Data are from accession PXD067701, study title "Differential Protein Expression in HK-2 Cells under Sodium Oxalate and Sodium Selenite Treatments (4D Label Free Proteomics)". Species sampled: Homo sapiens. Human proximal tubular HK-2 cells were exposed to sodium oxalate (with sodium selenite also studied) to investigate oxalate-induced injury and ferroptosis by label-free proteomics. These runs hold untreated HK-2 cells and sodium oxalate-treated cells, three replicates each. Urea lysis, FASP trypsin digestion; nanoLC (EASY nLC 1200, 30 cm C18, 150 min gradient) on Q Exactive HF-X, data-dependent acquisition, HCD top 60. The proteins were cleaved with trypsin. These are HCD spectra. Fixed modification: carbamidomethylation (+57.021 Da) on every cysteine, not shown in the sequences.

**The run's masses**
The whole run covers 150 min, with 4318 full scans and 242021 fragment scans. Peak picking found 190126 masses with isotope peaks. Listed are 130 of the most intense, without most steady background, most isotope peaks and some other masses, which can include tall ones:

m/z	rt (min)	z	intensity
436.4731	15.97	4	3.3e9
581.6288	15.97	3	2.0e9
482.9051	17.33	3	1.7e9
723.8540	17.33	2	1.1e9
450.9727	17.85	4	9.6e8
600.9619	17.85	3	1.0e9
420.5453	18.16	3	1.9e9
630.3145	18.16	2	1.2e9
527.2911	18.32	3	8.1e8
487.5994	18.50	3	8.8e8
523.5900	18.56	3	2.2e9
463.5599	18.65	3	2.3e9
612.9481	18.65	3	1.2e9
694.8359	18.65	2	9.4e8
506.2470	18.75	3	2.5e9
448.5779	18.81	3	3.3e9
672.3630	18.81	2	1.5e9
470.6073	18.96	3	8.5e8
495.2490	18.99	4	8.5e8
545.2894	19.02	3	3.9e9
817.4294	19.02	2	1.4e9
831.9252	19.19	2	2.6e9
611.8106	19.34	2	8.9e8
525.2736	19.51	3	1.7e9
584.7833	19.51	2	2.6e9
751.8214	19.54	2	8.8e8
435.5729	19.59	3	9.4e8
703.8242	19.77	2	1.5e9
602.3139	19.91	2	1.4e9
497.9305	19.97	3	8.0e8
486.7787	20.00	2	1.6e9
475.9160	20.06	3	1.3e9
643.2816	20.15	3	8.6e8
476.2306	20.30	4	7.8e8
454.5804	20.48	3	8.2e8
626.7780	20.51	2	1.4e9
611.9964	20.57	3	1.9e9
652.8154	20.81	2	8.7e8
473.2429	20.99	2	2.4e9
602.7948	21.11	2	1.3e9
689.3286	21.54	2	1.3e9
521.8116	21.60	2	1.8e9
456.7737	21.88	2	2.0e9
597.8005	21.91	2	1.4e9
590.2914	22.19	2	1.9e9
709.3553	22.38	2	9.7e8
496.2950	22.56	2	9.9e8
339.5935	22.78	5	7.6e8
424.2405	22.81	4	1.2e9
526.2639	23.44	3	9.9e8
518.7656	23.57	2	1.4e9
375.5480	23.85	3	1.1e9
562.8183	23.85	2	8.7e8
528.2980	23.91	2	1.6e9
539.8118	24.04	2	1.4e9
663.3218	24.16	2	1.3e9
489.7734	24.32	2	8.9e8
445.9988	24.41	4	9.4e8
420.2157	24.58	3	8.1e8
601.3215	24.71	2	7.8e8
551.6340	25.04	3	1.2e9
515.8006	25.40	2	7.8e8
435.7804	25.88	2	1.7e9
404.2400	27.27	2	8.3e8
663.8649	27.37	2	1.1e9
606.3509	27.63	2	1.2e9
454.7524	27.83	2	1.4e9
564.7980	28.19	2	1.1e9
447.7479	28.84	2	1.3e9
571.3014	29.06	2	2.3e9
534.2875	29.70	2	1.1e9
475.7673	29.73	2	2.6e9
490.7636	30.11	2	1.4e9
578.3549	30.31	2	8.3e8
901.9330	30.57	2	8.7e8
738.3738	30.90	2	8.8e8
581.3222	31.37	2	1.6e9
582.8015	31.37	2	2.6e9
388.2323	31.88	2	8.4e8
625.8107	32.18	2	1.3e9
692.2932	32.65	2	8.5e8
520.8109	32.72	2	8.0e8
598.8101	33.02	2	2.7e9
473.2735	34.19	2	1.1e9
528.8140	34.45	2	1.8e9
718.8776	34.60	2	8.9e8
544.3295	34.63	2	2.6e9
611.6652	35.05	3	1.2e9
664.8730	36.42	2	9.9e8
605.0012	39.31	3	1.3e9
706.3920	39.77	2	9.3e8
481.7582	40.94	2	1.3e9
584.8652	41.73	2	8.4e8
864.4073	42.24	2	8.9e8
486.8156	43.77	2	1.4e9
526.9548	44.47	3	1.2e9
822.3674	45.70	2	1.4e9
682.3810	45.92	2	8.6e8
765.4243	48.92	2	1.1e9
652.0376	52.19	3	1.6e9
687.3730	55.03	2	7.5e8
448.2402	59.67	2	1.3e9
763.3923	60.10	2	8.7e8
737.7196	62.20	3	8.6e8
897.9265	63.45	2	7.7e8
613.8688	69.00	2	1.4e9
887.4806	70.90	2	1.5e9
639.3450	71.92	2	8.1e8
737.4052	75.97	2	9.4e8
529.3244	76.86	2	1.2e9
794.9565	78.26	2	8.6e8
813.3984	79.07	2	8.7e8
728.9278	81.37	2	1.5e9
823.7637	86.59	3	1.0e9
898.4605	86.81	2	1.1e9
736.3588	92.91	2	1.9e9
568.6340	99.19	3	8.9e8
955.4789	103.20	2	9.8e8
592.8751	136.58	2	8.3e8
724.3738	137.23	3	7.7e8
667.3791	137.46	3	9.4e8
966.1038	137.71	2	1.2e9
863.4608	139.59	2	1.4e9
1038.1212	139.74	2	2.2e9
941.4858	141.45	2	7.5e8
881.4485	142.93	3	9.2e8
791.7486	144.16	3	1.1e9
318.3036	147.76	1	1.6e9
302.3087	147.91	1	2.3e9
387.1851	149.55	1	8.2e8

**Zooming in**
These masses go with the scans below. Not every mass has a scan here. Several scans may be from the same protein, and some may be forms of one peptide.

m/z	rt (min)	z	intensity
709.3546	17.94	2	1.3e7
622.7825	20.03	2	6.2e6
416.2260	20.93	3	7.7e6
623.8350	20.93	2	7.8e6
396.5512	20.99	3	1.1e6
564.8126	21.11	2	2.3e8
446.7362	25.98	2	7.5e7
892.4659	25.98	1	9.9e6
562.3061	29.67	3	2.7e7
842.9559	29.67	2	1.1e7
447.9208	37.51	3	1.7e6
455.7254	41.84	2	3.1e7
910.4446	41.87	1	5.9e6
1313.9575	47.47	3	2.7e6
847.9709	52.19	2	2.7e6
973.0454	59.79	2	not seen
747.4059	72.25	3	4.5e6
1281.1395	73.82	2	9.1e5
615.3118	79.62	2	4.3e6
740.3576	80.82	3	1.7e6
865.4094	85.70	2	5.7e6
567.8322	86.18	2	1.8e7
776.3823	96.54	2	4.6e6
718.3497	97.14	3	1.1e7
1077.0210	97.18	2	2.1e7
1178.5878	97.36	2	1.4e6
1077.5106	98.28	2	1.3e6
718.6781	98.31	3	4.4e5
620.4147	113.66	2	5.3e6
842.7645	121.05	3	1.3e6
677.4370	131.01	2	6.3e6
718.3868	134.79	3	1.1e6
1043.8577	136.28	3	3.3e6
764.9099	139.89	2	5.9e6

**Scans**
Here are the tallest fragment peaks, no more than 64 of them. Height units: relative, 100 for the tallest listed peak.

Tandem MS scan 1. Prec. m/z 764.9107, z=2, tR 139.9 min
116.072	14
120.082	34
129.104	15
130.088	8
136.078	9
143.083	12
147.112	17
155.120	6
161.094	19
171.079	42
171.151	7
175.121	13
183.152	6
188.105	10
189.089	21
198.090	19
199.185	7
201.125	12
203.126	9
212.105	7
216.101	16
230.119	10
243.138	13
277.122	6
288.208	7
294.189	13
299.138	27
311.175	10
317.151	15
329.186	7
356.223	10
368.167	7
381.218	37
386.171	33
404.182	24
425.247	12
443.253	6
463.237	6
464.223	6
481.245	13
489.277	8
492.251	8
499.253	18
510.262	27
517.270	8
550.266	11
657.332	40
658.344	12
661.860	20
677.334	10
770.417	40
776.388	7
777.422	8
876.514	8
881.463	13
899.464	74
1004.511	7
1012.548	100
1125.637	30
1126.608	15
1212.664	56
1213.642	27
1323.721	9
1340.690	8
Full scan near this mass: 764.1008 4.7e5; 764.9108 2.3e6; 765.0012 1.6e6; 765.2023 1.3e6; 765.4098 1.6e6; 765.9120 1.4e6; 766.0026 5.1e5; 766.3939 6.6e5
Best hit: STQSLIELFESFK [very strong]
From: Clathrin heavy chain 1 (CLTC, Q00610)
Fragment annotation: immonium F at 120.082, y1-H2O at 129.104, y1-NH3 at 130.088, a2 at 161.094, b2-H2O at 171.079, int QS-CO at 188.105, b2 at 189.089, int QS-H2O at 198.090, int SL at 201.125, int QS at 216.101, int IE at 243.138, int FE at 277.122, b3-H2O at 299.138, int QSL-H2O at 311.175, b3 at 317.151, int QSL at 329.186, int LIE at 356.223, y3 at 381.218, b4-H2O at 386.171, b4 at 404.182, int SLIE at 443.253, y4-H2O at 492.251, b5-H2O at 499.253, y4 at 510.262, b5 at 517.270, y5 at 657.332, y11-H2O++ at 661.860, y6 at 770.417, y7 at 899.464, y8 at 1012.548, y9 at 1125.637, y10 at 1212.664

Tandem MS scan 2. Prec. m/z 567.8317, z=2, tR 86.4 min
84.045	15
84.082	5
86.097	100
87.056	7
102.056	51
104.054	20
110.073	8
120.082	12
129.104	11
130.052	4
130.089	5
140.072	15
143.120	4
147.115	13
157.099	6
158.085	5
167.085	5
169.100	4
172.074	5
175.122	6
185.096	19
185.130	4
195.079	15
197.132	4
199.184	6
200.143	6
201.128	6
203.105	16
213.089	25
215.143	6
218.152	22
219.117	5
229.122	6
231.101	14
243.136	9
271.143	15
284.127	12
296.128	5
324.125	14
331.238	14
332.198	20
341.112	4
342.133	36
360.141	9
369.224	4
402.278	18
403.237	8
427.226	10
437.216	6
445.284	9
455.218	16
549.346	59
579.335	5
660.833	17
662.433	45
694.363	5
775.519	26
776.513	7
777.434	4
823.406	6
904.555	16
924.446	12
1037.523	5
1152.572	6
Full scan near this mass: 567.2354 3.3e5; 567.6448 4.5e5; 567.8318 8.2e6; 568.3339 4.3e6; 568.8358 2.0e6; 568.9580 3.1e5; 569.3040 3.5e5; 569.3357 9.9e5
Best hit: ETELIFALAK [very strong]
From: Clathrin heavy chain 1 (CLTC, Q00610) (or a close relative)
Fragment annotation: immonium E-H2O at 84.045, immonium K-NH3 at 84.082, immonium L/I at 86.097, a1 at 102.056, immonium F at 120.082, y1-H2O at 129.104, y1-NH3 at 130.089, y1 at 147.115, int AL at 185.130, y2-H2O at 200.143, y2-NH3 at 201.128, a2 at 203.105, b2-H2O at 213.089, int EL-CO at 215.143, y2 at 218.152, int FA at 219.117, b2 at 231.101, int EL at 243.136, y3 at 331.238, int IFA at 332.198, b3-H2O at 342.133, b3 at 360.141, y4 at 402.278, int FALA at 403.237, int LIFA at 445.284, b4-H2O at 455.218, y5 at 549.346, y6 at 662.433, y7 at 775.519, y8 at 904.555

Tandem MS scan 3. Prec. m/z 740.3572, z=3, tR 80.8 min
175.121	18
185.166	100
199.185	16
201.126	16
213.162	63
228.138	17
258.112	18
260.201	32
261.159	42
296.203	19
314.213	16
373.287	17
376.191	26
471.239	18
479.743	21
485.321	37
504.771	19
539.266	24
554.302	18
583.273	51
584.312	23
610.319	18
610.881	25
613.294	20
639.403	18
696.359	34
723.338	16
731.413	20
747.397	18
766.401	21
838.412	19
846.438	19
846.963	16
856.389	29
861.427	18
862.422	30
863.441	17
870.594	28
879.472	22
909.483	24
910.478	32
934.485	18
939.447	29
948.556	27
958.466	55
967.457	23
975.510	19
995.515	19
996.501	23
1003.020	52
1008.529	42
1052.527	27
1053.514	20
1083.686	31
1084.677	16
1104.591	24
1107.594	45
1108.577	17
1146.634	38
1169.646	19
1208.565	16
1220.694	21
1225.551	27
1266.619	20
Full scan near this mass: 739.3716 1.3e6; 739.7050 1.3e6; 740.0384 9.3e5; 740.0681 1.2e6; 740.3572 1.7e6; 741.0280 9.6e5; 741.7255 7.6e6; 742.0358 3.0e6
Best hit: GYIHLYDLETGTCIYMNR [strong]
From: Clathrin heavy chain 1 (CLTC, Q00610)
Fragment annotation: y1 at 175.121, b4 at 471.239, y4 at 583.273, y5 at 696.359, b6 at 747.397, y6 at 856.389, b7 at 862.422, b8 at 975.510

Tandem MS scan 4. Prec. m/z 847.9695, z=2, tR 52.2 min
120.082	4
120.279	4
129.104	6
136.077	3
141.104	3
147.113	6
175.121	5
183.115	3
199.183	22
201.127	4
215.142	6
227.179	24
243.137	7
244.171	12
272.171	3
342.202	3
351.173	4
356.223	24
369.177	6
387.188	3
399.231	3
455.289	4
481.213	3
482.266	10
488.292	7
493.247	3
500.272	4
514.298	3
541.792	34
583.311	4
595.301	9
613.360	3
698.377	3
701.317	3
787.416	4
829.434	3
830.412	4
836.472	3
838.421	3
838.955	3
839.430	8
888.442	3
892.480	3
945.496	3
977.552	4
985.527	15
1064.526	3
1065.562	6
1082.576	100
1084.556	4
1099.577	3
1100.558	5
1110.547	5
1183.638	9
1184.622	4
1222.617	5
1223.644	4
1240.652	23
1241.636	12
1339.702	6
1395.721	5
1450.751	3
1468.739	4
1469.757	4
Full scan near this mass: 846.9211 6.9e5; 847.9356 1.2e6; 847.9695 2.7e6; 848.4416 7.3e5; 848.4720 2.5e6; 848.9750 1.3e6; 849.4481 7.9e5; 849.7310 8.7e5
Best hit: IIEVGTPPTGNQPFPK [very strong]
From: Clathrin heavy chain 1 (CLTC, Q00610)
Fragment annotation: immonium F at 120.082, y1-H2O at 129.104, y1 at 147.113, a2 at 199.183, int IE-CO at 215.142, b2 at 227.179, int IE at 243.137, y2 at 244.171, b3 at 356.223, b4 at 455.289, y4 at 488.292, y10++ at 541.792, y11-H2O++ at 583.311, b6 at 613.360, y7 at 787.416, prec-H2O++ at 838.955, y9 at 985.527, y10-NH3 at 1065.562, y10 at 1082.576, y11 at 1183.638, y12-H2O at 1222.617, y12 at 1240.652, y13 at 1339.702, y14-H2O at 1450.751, y14 at 1468.739

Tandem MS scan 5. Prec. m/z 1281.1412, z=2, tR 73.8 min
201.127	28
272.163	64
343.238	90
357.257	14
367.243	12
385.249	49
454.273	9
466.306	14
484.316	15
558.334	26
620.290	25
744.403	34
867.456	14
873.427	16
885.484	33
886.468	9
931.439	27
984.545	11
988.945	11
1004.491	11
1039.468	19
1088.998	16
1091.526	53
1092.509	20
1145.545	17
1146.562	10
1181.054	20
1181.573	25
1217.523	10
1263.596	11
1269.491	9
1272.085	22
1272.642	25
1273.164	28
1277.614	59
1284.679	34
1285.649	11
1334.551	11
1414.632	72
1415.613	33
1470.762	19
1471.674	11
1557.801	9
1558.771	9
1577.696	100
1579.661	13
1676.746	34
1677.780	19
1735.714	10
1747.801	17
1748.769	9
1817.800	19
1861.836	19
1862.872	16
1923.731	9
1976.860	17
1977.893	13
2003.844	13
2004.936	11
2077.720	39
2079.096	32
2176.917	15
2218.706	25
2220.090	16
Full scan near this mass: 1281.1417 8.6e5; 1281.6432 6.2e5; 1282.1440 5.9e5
Best hit: TVALVTDNAVYHWSMEGESQPVK [very strong]
From: Clathrin heavy chain 1 (CLTC, Q00610)
Fragment annotation: b2 at 201.127, b3 at 272.163, y3 at 343.238, b4-H2O at 367.243, b4 at 385.249, y4-NH3 at 454.273, b5-H2O at 466.306, b5 at 484.316, y5 at 558.334, y7 at 744.403, b9-H2O at 867.456, y8 at 873.427, b9 at 885.484, y16++ at 931.439, b10 at 984.545, y17++ at 988.945, y9 at 1004.491, y18++ at 1039.468, y19++ at 1088.998, y10 at 1091.526, y20++ at 1145.545, y21++ at 1181.054, prec-NH3++ at 1272.642, y11 at 1277.614, b12 at 1284.679, y12 at 1414.632, b13 at 1470.762, b14 at 1557.801, y13 at 1577.696, y14 at 1676.746, y15 at 1747.801, y16 at 1861.836, y17 at 1976.860

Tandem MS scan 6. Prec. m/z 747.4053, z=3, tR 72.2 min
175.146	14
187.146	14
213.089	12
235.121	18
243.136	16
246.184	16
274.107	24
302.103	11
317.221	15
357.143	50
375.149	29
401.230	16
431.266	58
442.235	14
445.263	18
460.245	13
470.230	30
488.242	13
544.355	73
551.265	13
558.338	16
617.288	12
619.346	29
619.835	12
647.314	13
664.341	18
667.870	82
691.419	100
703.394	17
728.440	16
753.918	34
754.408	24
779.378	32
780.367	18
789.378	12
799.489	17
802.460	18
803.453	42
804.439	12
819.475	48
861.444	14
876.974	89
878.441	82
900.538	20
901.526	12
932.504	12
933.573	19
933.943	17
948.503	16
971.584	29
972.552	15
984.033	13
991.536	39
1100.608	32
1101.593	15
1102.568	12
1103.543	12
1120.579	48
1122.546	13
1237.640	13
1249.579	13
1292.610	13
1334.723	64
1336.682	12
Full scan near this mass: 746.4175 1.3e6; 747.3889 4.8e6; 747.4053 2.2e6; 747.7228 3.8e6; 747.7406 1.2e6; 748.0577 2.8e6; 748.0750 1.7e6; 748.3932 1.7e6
Best hit: SGETIFVTAPHEATAGIIGVNR [very strong]
From: Clathrin heavy chain 1 (CLTC, Q00610)
Fragment annotation: b3 at 274.107, b4-H2O at 357.143, b4 at 375.149, y4 at 445.263, a5 at 460.245, b5-H2O at 470.230, b5 at 488.242, y5 at 558.338, b6-H2O at 617.288, y12++ at 619.346, y13++ at 667.870, y14++ at 703.394, y7 at 728.440, y15++ at 753.918, y8 at 799.489, y16++ at 803.453, y17++ at 876.974, y9 at 900.538, y10 at 971.584, y19++ at 984.033, y11 at 1100.608, b11-H2O at 1122.546, y12 at 1237.640, y13 at 1334.723

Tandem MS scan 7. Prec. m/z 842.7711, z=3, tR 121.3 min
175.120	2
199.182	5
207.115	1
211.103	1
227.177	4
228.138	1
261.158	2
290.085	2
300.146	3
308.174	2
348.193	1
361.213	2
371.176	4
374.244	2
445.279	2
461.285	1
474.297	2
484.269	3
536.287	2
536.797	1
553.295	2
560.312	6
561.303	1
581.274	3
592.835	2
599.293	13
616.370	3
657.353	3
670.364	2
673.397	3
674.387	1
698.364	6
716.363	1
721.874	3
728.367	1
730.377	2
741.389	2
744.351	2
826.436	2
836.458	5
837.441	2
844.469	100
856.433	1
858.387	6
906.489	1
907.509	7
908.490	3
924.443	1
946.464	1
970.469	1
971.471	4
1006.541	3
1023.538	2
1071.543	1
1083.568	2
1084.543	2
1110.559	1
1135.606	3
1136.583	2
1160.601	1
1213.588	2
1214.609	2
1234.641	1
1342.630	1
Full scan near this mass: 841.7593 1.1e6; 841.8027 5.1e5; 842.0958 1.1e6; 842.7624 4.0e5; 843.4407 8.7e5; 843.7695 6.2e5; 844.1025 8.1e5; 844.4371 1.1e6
Best hit: GLHIVVHADELEELINYYQDR [strong]
From: Clathrin heavy chain 1 (CLTC, Q00610)
Fragment annotation: y1 at 175.120, b3 at 308.174, b10++ at 536.287, y4 at 581.274, b11++ at 592.835, b12++ at 657.353, b13++ at 721.874, y11++ at 728.367, y5 at 744.351, y6 at 858.387, y7 at 971.471, b10 at 1071.543, y8 at 1084.543, b19-NH3++ at 1110.559, y9 at 1213.588, y10 at 1342.630

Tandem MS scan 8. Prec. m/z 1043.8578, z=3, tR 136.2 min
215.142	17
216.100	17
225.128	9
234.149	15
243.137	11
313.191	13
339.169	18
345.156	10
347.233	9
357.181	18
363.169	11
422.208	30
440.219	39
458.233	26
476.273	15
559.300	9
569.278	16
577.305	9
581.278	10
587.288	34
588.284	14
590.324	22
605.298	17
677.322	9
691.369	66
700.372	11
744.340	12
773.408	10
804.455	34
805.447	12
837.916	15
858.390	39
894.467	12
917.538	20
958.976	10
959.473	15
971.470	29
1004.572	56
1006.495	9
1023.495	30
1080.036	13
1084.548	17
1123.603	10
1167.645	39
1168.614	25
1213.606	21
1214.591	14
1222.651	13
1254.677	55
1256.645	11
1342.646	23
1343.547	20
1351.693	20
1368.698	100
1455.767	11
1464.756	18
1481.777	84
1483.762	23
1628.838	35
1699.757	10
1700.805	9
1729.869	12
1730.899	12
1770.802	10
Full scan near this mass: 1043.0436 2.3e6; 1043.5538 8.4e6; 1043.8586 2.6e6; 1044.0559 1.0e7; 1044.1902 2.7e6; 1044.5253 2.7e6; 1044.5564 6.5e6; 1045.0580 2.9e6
Against scan 7, this peptide measures about 603.26 Da heavier. The peaks in common include scan 7's y4, y5, y6, y7, y8, y9 and y10. Shifted by that mass, divided by the ion's charge: scan 7's b10++ to 837.916 (b15++ here), b11++ to 894.467 (b16++ here), b12++ to 958.976 (b17++ here), b13++ to 1023.495 (b18++ here).
Best hit: LAQMCGLHIVVHADELEELINYYQDR [strong]
From: Clathrin heavy chain 1 (CLTC, Q00610)
Fragment annotation: b3 at 313.191, y4 at 581.278, y5 at 744.340, b14++ at 773.408, b15++ at 837.916, y6 at 858.390, b16++ at 894.467, b17++ at 958.976, b17++ 13C at 959.473, y7 at 971.470, b9-H2O at 1006.495, b18++ at 1023.495, b19++ at 1080.036, y8 at 1084.548, b10 at 1123.603, y9 at 1213.606, b11 at 1222.651, y10 at 1342.646, y13 at 1699.757, y14 at 1770.802

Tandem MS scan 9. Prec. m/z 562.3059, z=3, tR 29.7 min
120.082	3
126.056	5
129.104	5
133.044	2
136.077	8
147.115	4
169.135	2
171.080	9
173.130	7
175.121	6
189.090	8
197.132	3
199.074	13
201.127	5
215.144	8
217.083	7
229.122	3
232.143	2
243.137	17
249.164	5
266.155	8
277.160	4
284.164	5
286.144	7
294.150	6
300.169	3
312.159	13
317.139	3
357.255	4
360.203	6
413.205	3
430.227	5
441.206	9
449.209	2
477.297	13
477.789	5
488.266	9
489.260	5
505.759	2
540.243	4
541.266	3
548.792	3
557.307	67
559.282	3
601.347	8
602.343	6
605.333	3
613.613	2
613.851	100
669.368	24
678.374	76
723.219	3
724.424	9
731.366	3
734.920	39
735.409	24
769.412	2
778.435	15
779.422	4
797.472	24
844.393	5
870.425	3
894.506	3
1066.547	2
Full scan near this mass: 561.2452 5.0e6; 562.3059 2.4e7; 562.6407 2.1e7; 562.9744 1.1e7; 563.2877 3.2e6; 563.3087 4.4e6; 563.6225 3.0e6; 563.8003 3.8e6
Best hit: ESLELCRPVLQQGR [very strong]
From: Clathrin heavy chain 1 (CLTC, Q00610)
Fragment annotation: immonium C(cam) at 133.044, int PV-CO at 169.135, int SL-CO at 173.130, y1 at 175.121, a2 at 189.090, int PV at 197.132, b2-H2O at 199.074, int SL at 201.127, int LE-CO at 215.144, b2 at 217.083, y2 at 232.143, int LE at 243.137, b3-H2O at 312.159, y3 at 360.203, int LCR at 430.227, b4-H2O at 441.206, y8++ at 477.297, y4 at 488.266, y9-NH3++ at 548.792, y9++ at 557.307, y5 at 601.347, y10-NH3++ at 605.333, y10++ at 613.851, y11-H2O++ at 669.368, y11++ at 678.374, y12++ at 734.920, y13++ at 778.435, y7 at 797.472, b7-H2O at 870.425, b9-H2O at 1066.547

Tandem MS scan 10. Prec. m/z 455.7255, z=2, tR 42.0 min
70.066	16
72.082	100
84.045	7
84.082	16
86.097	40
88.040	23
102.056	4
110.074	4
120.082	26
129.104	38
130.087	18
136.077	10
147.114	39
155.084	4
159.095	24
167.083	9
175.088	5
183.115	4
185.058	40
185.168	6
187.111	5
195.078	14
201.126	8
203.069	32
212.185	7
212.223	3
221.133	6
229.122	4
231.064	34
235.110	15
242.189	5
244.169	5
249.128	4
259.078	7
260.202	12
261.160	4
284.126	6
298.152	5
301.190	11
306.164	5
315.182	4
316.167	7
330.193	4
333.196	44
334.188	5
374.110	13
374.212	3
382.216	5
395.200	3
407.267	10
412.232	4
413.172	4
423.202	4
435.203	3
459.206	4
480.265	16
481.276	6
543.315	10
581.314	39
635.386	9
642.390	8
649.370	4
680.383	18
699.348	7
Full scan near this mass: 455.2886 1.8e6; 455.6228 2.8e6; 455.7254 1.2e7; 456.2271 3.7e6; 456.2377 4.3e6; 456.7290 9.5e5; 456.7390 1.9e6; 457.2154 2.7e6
Best hit: DDVTFWK [very strong]
From: Clathrin heavy chain 1 (CLTC, Q00610)
Fragment annotation: immonium V at 72.082, immonium K-NH3 at 84.082, a1 at 88.040, immonium F at 120.082, y1-H2O at 129.104, y1-NH3 at 130.087, y1 at 147.114, immonium W at 159.095, int VT-H2O at 183.115, int VT at 201.126, a2 at 203.069, b2 at 231.064, y2-H2O at 315.182, y2-NH3 at 316.167, y2 at 333.196, b4-H2O at 413.172, y3 at 480.265, y4 at 581.314, y5 at 680.383

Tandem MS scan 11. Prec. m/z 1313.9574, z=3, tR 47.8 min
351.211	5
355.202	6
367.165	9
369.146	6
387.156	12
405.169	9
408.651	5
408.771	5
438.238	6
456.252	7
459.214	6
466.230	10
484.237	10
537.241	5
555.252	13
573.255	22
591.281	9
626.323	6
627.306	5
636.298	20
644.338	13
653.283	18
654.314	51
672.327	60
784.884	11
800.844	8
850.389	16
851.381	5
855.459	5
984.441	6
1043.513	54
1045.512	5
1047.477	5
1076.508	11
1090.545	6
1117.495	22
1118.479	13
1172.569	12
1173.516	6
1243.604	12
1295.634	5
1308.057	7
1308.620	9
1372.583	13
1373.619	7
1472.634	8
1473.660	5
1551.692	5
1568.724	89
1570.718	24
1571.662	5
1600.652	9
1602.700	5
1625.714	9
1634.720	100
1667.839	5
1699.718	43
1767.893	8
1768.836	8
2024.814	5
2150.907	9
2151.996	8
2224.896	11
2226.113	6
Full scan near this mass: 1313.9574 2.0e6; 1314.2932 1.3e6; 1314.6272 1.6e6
Best hit: STSEPAVPPEEAEPHTEPEEQVPVEAEPQNIEDEAK picked at isotope +1 [weak]; STSEPAVPPEEAEPHTEPEEQ(+0.98)VPVEAEPQNIEDEAK [very weak]
Deamidation and a 13C precursor both add about 1 Da.
From: Aspartyl/asparaginyl beta-hydroxylase (ASPH, Q12797), if the peptide is right
Fragment annotation (first sequence): b4-H2O at 387.156, b4 at 405.169, b6-H2O at 555.252, b6 at 573.255, int PPEEAE at 653.283, b7-H2O at 654.314, b7 at 672.327, y14++ at 784.884, y9 at 1043.513, y10 at 1172.569, y11 at 1243.604, y14-NH3 at 1551.692, y14 at 1568.724, y29-NH3++ at 1625.714, y15 at 1667.839

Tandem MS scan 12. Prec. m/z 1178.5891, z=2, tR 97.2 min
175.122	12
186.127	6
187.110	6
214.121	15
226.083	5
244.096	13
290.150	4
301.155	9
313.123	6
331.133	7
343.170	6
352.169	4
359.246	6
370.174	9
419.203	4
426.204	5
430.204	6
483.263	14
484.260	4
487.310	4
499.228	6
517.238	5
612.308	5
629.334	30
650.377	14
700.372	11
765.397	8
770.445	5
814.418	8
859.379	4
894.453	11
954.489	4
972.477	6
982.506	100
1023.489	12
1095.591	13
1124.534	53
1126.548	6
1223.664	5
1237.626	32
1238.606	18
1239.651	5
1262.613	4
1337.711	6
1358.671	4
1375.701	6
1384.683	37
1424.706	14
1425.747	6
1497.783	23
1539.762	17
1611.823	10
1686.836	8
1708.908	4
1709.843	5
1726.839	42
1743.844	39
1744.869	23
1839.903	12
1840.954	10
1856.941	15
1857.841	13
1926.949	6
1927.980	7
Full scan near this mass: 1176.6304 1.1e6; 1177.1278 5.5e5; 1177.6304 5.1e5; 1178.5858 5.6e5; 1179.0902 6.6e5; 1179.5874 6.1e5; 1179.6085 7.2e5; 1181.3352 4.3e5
Best hit: SVNESLN(+0.98)NLFITEEDYQALR [strong]
From: Clathrin heavy chain 1 (CLTC, Q00610)
Fragment annotation: y1 at 175.122, b2 at 187.110, b3 at 301.155, y3 at 359.246, b4 at 430.204, y4 at 487.310, b5-H2O at 499.228, b5 at 517.238, b6-H2O at 612.308, y5 at 650.377, y6 at 765.397, b8 at 859.379, y7 at 894.453, b9 at 972.477, y8 at 1023.489, y9 at 1124.534, y19-NH3++ at 1126.548, y10 at 1237.626, y11 at 1384.683, y12 at 1497.783, y13 at 1611.823, y14-NH3 at 1709.843, y14 at 1726.839, y15 at 1839.903, y16 at 1926.949

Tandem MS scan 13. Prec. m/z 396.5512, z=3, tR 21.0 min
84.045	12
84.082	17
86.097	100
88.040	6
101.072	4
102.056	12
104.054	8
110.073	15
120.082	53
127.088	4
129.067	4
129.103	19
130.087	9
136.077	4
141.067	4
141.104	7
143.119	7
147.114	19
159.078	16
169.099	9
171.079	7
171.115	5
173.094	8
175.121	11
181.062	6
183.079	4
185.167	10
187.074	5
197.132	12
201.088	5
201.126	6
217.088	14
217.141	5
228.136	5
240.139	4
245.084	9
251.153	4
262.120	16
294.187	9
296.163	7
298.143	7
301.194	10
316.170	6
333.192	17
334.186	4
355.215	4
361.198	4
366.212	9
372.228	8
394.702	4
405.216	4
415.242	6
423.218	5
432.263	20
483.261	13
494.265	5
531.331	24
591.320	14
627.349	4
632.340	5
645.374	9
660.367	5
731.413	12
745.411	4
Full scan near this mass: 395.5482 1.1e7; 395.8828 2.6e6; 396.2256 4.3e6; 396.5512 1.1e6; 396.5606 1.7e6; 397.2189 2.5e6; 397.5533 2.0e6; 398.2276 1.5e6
Best hit: DELVAEVEKR [weak]
From: Clathrin heavy chain 1 (CLTC, Q00610) (or a close relative), if the peptide is right
Fragment annotation: immonium E-H2O at 84.045, immonium K-NH3 at 84.082, immonium L/I at 86.097, a1 at 88.040, immonium E at 102.056, y1 at 175.121, a2 at 217.088, y6++ at 366.212, y3 at 432.263, y4 at 531.331, y5 at 660.367, y6 at 731.413

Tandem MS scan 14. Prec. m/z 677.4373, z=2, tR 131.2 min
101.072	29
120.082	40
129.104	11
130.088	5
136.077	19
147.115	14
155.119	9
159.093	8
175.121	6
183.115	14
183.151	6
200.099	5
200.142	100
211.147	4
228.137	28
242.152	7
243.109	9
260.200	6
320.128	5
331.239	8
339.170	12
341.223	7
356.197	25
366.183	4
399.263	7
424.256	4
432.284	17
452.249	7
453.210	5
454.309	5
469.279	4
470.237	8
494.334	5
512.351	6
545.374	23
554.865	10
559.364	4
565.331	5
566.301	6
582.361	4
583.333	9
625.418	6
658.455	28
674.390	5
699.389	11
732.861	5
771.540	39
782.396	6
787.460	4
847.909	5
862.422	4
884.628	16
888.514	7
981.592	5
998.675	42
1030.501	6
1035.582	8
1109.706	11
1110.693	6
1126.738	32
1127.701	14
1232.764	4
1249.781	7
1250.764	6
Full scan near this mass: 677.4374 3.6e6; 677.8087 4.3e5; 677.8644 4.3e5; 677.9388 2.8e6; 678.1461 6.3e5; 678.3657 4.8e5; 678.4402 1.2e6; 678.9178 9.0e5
Best hit: NLQNLLILTAIK [very strong]
From: Clathrin heavy chain 1 (CLTC, Q00610) (or a close relative)
Fragment annotation: immonium Q at 101.072, y1-H2O at 129.104, y1-NH3 at 130.088, y1 at 147.115, a2 at 200.142, b2 at 228.137, int LQ at 242.152, y2 at 260.200, y3 at 331.239, b3-NH3 at 339.170, int NLL at 341.223, b3 at 356.197, int ILTA at 399.263, y4 at 432.284, b4-NH3 at 453.210, int NLLI at 454.309, b4 at 470.237, y5 at 545.374, y10-H2O++ at 554.865, b5-NH3 at 566.301, b5 at 583.333, y6 at 658.455, y7 at 771.540, y8 at 884.628, y9 at 998.675, y10-NH3 at 1109.706, y10 at 1126.738

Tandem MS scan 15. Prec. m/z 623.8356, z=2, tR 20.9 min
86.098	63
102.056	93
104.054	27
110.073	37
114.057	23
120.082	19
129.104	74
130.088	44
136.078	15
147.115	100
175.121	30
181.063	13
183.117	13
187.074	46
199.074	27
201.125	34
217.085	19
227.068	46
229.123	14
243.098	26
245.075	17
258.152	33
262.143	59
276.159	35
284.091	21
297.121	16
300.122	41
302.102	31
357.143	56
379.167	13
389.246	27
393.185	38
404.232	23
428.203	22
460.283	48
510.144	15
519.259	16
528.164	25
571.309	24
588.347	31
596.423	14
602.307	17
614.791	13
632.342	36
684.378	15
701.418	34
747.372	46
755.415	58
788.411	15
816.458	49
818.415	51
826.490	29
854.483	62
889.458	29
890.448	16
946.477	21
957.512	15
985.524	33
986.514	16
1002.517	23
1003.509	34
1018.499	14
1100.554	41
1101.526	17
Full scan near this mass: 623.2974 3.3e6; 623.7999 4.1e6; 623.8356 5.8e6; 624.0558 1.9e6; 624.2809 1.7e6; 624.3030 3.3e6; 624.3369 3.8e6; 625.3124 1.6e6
Best hit: IRDEGLAVMDK [very strong]
From: Aspartyl/asparaginyl beta-hydroxylase (ASPH, Q12797)
Fragment annotation: immonium L/I at 86.098, immonium E at 102.056, immonium M at 104.054, y1-H2O at 129.104, y1-NH3 at 130.088, y1 at 147.115, y2 at 262.143, int DEG-H2O at 284.091, int DEG at 302.102, y3 at 393.185, b6 at 684.378, b7 at 755.415, a8 at 826.490, b8 at 854.483, b9 at 985.524, b10 at 1100.554

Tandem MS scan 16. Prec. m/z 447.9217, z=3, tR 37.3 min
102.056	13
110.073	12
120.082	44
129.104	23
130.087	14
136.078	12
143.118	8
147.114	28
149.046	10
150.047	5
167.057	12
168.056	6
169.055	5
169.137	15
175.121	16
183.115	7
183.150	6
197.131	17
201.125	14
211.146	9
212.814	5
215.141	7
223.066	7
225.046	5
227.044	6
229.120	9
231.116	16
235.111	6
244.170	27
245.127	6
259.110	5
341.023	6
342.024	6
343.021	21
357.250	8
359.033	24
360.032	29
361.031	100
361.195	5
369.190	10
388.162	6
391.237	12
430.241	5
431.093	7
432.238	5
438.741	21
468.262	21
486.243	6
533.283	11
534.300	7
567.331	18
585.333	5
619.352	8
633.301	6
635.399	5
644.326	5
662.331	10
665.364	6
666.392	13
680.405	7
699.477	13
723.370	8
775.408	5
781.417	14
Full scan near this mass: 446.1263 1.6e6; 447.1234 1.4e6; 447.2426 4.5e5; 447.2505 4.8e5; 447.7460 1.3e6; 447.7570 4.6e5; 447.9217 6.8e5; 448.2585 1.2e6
Best hit: RPDVVLETAWR [strong]
From: Clathrin heavy chain 1 (CLTC, Q00610)
Fragment annotation: immonium E at 102.056, y1 at 175.121, y2 at 361.195, b3 at 369.190, y3 at 432.238, b4 at 468.262, y4 at 533.283, b5 at 567.331, y5-H2O at 644.326, y5 at 662.331, b6 at 680.405, y6 at 775.408

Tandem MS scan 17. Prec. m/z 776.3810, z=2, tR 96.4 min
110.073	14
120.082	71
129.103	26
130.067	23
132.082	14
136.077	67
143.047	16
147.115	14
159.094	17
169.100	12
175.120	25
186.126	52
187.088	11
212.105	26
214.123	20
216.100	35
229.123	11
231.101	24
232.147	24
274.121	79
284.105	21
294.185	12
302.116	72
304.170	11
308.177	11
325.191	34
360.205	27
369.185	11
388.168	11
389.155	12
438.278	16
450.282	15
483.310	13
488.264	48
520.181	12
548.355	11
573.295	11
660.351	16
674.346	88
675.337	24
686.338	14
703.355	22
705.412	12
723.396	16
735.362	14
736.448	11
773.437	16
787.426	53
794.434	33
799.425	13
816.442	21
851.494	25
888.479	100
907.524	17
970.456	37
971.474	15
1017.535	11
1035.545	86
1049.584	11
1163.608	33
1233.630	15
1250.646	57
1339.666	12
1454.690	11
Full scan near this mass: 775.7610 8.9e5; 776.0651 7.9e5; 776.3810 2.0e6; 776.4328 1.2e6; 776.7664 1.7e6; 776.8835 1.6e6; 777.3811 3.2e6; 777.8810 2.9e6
Best hit: DWSQFTLWQQGR [very strong]
From: Aspartyl/asparaginyl beta-hydroxylase (ASPH, Q12797)
Fragment annotation: immonium F at 120.082, immonium W at 159.094, y1 at 175.120, int SQ at 216.100, y2 at 232.147, a2 at 274.121, b2-H2O at 284.105, b2 at 302.116, y3 at 360.205, b3 at 389.155, y4 at 488.264, y9-H2O++ at 573.295, y5 at 674.346, y6 at 787.426, y7 at 888.479, y8-H2O at 1017.535, y8 at 1035.545, y9 at 1163.608, y10-NH3 at 1233.630, y10 at 1250.646

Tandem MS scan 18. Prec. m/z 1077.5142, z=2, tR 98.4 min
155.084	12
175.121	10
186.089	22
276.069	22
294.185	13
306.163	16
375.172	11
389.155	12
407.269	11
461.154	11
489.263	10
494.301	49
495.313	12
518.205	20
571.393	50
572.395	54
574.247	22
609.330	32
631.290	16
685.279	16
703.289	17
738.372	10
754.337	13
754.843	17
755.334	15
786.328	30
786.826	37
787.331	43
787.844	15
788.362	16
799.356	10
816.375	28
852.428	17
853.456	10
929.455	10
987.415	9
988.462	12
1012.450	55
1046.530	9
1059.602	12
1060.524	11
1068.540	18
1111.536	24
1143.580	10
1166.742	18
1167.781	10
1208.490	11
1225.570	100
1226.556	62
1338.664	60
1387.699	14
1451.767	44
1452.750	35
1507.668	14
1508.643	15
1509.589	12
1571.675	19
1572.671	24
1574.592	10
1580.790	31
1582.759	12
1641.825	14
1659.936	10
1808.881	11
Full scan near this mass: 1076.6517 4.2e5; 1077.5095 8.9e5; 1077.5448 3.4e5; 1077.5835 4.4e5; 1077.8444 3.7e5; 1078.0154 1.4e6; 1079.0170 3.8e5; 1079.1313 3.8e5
Best hit: GQCDLELINVCNEN(+0.98)SLFK [very strong]
From: Clathrin heavy chain 1 (CLTC, Q00610)
Fragment annotation: b2 at 186.089, y2 at 294.185, int CDL at 389.155, y3 at 407.269, b4 at 461.154, y4 at 494.301, y5 at 609.330, b6-H2O at 685.279, b6 at 703.289, y6 at 738.372, b7 at 816.375, y7 at 852.428, b8 at 929.455, y8 at 1012.450, y9 at 1111.536, y10 at 1225.570, y11 at 1338.664, y13 at 1580.790, y15 at 1808.881

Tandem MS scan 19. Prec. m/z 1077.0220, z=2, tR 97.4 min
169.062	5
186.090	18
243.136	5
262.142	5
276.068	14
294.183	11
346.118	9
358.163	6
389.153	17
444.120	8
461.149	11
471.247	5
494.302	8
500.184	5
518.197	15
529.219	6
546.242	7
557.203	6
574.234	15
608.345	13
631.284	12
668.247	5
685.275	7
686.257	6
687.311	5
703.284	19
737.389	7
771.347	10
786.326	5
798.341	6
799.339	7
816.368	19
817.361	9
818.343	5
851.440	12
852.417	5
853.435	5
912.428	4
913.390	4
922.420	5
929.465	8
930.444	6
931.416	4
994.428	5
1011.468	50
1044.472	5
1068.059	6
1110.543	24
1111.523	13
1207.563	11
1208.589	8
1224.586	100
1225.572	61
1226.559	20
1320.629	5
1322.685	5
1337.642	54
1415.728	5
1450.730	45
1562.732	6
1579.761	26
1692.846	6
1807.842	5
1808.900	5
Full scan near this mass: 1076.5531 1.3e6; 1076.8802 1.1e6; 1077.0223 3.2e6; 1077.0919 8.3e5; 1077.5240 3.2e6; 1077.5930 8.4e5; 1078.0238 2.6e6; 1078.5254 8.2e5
Compared with scan 18, this peptide measures about 0.98 Da lighter. Shared peaks include scan 18's b2, b4, b6, b7, b8, y2 and y4. Shifted by that mass: that scan's y5 to 608.345, y6 to 737.389, y7 to 851.440, y8 to 1011.468, y9 to 1110.543.
Best hit: GQCDLELINVCNENSLFK [very strong]
From: Clathrin heavy chain 1 (CLTC, Q00610)
Fragment annotation: b2-NH3 at 169.062, b2 at 186.090, int LE at 243.136, int CD at 276.068, y2 at 294.183, b3 at 346.118, int DLE at 358.163, int CDL at 389.153, b4-NH3 at 444.120, b4 at 461.149, int DLEL at 471.247, y4 at 494.302, int CDLE at 518.197, a5 at 546.242, b5-NH3 at 557.203, b5 at 574.234, y5 at 608.345, b6-H2O at 685.275, b6-NH3 at 686.257, b6 at 703.284, y6 at 737.389, b7-H2O at 798.341, b7-NH3 at 799.339, b7 at 816.368, y7 at 851.440, b8-NH3 at 912.428, b8 at 929.465, y8-NH3 at 994.428, y8 at 1011.468, y9 at 1110.543, y10-NH3 at 1207.563, y10 at 1224.586, y11-NH3 at 1320.629, y11 at 1337.642, y12 at 1450.730, y13-NH3 at 1562.732, y13 at 1579.761, y14 at 1692.846

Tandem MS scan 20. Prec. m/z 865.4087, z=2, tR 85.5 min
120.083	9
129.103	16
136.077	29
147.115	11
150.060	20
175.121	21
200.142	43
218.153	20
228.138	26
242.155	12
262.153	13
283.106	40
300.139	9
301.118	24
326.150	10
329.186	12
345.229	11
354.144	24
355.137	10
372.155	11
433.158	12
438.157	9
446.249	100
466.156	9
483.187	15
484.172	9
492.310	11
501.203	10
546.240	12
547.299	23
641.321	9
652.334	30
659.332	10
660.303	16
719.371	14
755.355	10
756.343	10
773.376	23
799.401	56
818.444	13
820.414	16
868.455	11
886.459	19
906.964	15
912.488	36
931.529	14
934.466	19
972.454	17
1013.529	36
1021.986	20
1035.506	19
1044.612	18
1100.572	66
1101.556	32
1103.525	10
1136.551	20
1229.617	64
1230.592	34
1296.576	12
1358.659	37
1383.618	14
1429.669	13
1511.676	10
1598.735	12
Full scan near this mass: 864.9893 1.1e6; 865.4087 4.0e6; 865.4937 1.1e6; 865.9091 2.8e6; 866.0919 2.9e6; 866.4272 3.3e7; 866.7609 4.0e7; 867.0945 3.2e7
Best hit: EGNAEESTLFCFAVR [very strong]
From: Clathrin heavy chain 1 (CLTC, Q00610)
Fragment annotation: immonium F at 120.083, y1 at 175.121, b3-H2O at 283.106, b3 at 301.118, y3 at 345.229, b4-H2O at 354.144, b4 at 372.155, b5-H2O at 483.187, b5-NH3 at 484.172, b5 at 501.203, y5 at 652.334, y6 at 799.401, y7 at 912.488, y8 at 1013.529, y9 at 1100.572, y10 at 1229.617, y11 at 1358.659

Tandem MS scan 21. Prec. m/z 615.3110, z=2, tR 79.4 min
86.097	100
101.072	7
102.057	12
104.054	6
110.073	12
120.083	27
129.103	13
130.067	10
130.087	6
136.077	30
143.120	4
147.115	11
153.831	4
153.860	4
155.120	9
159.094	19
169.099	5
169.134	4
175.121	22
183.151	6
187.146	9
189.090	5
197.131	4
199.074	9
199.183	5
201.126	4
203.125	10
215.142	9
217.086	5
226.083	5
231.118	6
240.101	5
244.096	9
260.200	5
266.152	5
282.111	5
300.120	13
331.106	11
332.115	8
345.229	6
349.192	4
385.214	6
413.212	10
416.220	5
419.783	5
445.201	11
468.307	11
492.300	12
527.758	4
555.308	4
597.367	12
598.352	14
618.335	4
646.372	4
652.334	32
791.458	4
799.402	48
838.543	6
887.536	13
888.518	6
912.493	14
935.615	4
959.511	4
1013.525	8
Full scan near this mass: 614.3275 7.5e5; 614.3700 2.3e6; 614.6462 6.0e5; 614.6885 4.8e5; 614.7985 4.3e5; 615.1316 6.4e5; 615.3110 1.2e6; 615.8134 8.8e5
Compared with scan 20, the neutral mass is about 500.20 Da lighter. Recurring here: scan 20's y1, y3, y5, y6, y7 and y8.
Best hit: ESTLFCFAVR [very strong]
From: Clathrin heavy chain 1 (CLTC, Q00610)
Fragment annotation: immonium L/I at 86.097, a1 at 102.057, immonium F at 120.083, y1 at 175.121, int TL-CO at 187.146, a2 at 189.090, int TL-H2O at 197.131, b2-H2O at 199.074, int TL at 215.142, b2 at 217.086, b3-H2O at 300.120, y3 at 345.229, b4-H2O at 413.212, y4 at 492.300, y5 at 652.334, y6 at 799.402, y7 at 912.493, y8 at 1013.525

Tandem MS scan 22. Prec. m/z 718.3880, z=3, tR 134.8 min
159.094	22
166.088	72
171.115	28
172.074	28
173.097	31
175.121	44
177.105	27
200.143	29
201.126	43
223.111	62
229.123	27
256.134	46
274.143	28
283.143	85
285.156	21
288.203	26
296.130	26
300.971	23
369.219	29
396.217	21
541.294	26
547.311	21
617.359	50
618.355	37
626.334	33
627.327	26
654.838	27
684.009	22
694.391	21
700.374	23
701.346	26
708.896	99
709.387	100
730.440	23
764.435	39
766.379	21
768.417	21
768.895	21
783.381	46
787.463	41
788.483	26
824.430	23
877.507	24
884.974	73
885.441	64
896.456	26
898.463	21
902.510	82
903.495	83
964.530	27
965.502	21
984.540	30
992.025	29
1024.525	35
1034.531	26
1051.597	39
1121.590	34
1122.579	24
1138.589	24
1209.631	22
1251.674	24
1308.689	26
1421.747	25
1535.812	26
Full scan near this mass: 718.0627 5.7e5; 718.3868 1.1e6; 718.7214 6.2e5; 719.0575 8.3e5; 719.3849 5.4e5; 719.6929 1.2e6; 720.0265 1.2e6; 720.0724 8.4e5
Best hit: FQEHLQLQNLGINPANIGF [very strong]
From: Clathrin heavy chain 1 (CLTC, Q00610)
Fragment annotation: y1 at 166.088, y2 at 223.111, int NPA at 283.143, int NLG at 285.156, b10++ at 626.334, b11++ at 654.838, b13++ at 768.417, b6 at 783.381, y9-NH3 at 885.441, b7 at 896.456, b8 at 1024.525, b9 at 1138.589, b10 at 1251.674, b11 at 1308.689, b12 at 1421.747, b13 at 1535.812

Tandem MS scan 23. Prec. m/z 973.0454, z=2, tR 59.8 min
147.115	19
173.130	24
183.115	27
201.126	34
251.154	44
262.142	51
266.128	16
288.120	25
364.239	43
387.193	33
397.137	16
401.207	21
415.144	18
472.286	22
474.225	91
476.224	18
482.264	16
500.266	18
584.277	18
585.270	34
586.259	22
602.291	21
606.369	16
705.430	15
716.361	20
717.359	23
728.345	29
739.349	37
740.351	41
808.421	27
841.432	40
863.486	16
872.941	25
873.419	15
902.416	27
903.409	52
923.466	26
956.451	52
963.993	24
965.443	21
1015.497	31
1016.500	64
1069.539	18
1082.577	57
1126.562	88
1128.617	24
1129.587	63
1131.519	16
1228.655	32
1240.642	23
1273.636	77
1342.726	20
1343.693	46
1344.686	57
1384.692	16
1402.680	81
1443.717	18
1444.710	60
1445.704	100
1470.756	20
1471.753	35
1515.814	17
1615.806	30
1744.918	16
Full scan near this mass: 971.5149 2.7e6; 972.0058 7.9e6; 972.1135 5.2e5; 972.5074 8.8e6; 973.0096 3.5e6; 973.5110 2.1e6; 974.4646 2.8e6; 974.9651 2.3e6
Against scan 4, this peptide measures about 250.15 Da heavier. Shared peaks include that scan's y1, y10 and y12. Moved by the same mass: that scan's b3 to 606.369 (b5 here), b4 to 705.430 (b6 here).
Best hit: LHIIEVGTPPTGNQPFPK [strong]
From: Clathrin heavy chain 1 (CLTC, Q00610)
Fragment annotation: y1 at 147.115, b2 at 251.154, b3 at 364.239, b5 at 606.369, b6 at 705.430, y10 at 1082.577, y12 at 1240.642
Probably co-isolated: VTEGLTDVILYHQPDDK [z=2] - b2 at 201.126, y2 at 262.142, b4 at 387.193, y4 at 474.225, y6 at 739.349, y7 at 902.416, y8 at 1015.497

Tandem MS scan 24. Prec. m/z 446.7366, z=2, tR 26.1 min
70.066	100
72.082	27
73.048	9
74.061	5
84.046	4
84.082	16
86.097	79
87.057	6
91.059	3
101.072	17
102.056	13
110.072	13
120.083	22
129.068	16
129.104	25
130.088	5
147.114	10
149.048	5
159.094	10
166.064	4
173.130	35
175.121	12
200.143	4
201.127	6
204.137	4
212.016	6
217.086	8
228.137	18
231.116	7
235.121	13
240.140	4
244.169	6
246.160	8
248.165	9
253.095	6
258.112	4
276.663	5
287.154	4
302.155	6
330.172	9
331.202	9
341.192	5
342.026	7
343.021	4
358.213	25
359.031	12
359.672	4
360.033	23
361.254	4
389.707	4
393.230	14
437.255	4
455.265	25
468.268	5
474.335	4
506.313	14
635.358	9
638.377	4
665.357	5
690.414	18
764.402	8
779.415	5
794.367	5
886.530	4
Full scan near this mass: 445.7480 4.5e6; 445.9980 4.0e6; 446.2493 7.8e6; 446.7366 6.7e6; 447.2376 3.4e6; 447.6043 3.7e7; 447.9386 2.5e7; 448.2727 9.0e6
Best hit: GAEELFAR [strong]
From: Clathrin heavy chain 1 (CLTC, Q00610)
Fragment annotation: immonium E-H2O at 84.046, immonium L/I at 86.097, a2 at 101.072, immonium E at 102.056, immonium F at 120.083, b2 at 129.068, y1 at 175.121, y2 at 246.160, b3 at 258.112, y3 at 393.230, y4 at 506.313, y5 at 635.358, y6 at 764.402

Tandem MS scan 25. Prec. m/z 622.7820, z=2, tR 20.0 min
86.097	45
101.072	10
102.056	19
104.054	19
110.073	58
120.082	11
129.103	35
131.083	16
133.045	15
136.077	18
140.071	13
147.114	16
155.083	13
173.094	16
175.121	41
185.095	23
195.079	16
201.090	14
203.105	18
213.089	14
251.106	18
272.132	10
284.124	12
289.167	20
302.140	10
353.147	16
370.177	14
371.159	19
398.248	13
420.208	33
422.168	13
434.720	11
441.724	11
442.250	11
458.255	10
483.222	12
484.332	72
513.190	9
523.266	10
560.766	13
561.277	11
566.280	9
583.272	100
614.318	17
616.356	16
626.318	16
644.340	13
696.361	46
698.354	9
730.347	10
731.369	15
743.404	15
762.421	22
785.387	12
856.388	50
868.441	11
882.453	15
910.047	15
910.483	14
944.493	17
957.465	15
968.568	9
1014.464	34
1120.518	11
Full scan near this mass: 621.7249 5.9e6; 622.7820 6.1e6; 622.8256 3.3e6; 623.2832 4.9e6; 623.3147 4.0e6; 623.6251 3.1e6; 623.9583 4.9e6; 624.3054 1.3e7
Against scan 3, the neutral mass is about 974.50 Da lighter. The peaks in common include that scan's y1, y4, y5 and y6.
Best hit: ETGTCIYMNR [very strong]
From: Clathrin heavy chain 1 (CLTC, Q00610)
Fragment annotation: immonium L/I at 86.097, a1 at 102.056, immonium M at 104.054, immonium C(cam) at 133.045, immonium Y at 136.077, y1 at 175.121, a2 at 203.105, b2-H2O at 213.089, y2 at 289.167, b4-H2O at 371.159, y3 at 420.208, y4 at 583.272, y5 at 696.361, y6 at 856.388, y8 at 1014.464

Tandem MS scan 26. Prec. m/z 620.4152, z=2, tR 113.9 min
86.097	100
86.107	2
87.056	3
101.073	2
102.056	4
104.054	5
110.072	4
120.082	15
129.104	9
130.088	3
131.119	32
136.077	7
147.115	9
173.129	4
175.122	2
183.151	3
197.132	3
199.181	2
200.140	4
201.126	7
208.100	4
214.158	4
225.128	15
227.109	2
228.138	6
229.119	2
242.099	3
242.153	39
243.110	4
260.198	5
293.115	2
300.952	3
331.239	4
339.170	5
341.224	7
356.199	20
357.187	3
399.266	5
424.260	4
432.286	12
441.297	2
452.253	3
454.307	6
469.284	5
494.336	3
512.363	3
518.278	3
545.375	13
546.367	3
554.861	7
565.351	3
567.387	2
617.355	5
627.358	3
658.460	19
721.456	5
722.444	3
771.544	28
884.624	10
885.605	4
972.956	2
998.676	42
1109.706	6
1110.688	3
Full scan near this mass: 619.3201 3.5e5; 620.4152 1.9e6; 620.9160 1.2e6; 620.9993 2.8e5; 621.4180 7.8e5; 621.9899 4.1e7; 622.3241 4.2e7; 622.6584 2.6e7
Relative to scan 14, the neutral mass is about 114.04 Da lighter. The peaks in common include that scan's y2, y3, y4, y5, y6, y7, y8 and y9. Moved by the same mass: that scan's b3 to 242.153 (b2 here), b4 to 356.199 (b3 here), b5 to 469.284 (b4 here).
Best hit: LQNLLILTAIK [very strong]
From: Clathrin heavy chain 1 (CLTC, Q00610) (or a close relative)
Fragment annotation: immonium L/I at 86.097, immonium N at 87.056, immonium Q at 101.073, y1-H2O at 129.104, y1-NH3 at 130.088, y1 at 147.115, a2 at 214.158, b2-NH3 at 225.128, int NL at 228.138, b2 at 242.153, int QN at 243.110, y2 at 260.198, y3 at 331.239, b3-NH3 at 339.170, int NLL at 341.224, b3 at 356.199, int ILTA at 399.266, y4 at 432.286, b4-NH3 at 452.253, int NLLI at 454.307, b4 at 469.284, y5 at 545.375, y10-H2O++ at 554.861, b5-NH3 at 565.351, y6 at 658.460, y7 at 771.544, y8 at 884.624, y9 at 998.676, y10-NH3 at 1109.706

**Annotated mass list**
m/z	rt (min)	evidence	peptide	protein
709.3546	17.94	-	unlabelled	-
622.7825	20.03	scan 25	ETGTCIYMNR	CLTC
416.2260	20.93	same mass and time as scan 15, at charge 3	IRDEGLAVMDK	ASPH
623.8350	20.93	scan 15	IRDEGLAVMDK	ASPH
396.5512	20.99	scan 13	DELVAEVEKR (uncertain)	CLTC (or a close relative), if the peptide is right
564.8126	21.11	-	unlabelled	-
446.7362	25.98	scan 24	GAEELFAR	CLTC
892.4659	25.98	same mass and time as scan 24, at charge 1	GAEELFAR	CLTC
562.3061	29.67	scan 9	ESLELCRPVLQQGR	CLTC
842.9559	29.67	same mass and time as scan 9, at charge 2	ESLELCRPVLQQGR	CLTC
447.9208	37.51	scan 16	RPDVVLETAWR	CLTC
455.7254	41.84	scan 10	DDVTFWK	CLTC
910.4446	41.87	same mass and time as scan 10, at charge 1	DDVTFWK	CLTC
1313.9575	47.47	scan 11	STSEPAVPPEEAEPHTEPEEQVPVEAEPQNIEDEAK picked at isotope +1 (only a guess)	ASPH, if the peptide is right
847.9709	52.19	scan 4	IIEVGTPPTGNQPFPK	CLTC
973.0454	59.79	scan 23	LHIIEVGTPPTGNQPFPK	CLTC
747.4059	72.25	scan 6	SGETIFVTAPHEATAGIIGVNR	CLTC
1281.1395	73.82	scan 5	TVALVTDNAVYHWSMEGESQPVK	CLTC
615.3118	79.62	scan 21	ESTLFCFAVR	CLTC
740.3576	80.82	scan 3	GYIHLYDLETGTCIYMNR	CLTC
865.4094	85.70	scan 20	EGNAEESTLFCFAVR	CLTC
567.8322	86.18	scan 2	ETELIFALAK	CLTC (or a close relative)
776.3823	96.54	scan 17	DWSQFTLWQQGR	ASPH
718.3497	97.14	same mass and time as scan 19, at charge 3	GQCDLELINVCNENSLFK	CLTC
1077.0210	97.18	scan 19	GQCDLELINVCNENSLFK	CLTC
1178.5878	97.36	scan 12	SVNESLN(+0.98)NLFITEEDYQALR	CLTC
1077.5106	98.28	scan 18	GQCDLELINVCNEN(+0.98)SLFK	CLTC
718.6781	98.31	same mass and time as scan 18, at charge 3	GQCDLELINVCNEN(+0.98)SLFK	CLTC
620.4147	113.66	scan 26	LQNLLILTAIK	CLTC (or a close relative)
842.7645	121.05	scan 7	GLHIVVHADELEELINYYQDR	CLTC
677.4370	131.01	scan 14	NLQNLLILTAIK	CLTC (or a close relative)
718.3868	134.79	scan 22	FQEHLQLQNLGINPANIGF	CLTC
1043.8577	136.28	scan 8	LAQMCGLHIVVHADELEELINYYQDR	CLTC
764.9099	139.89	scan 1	STQSLIELFESFK	CLTC

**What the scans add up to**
- Scans 1, 2, 3, 4, 5, 6, 7, 8, 9, 10, 12, 14, 16, 18, 19, 20, 21, 22, 23, 24, 25 and 26: 21 peptides of Clathrin heavy chain 1 (CLTC, Q00610). These scans cover residues 9-27, 106-112, 118-140, 207-221, 228-245, 280-297, 299-320, 359-366, 431-444, 694-706, 924-941, 1023-1034, 1170-1179, 1268-1293, 1462-1481 and 1578-1588 of its 1675 residues. 3 of the peptides could also come from a close relative. Scan 13 may belong here too.
- Scans 15 and 17: 2 peptides of Aspartyl/asparaginyl beta-hydroxylase (ASPH, Q12797). These scans cover residues 597-607 and 624-635 of its 758 residues. Scan 11 may belong here too.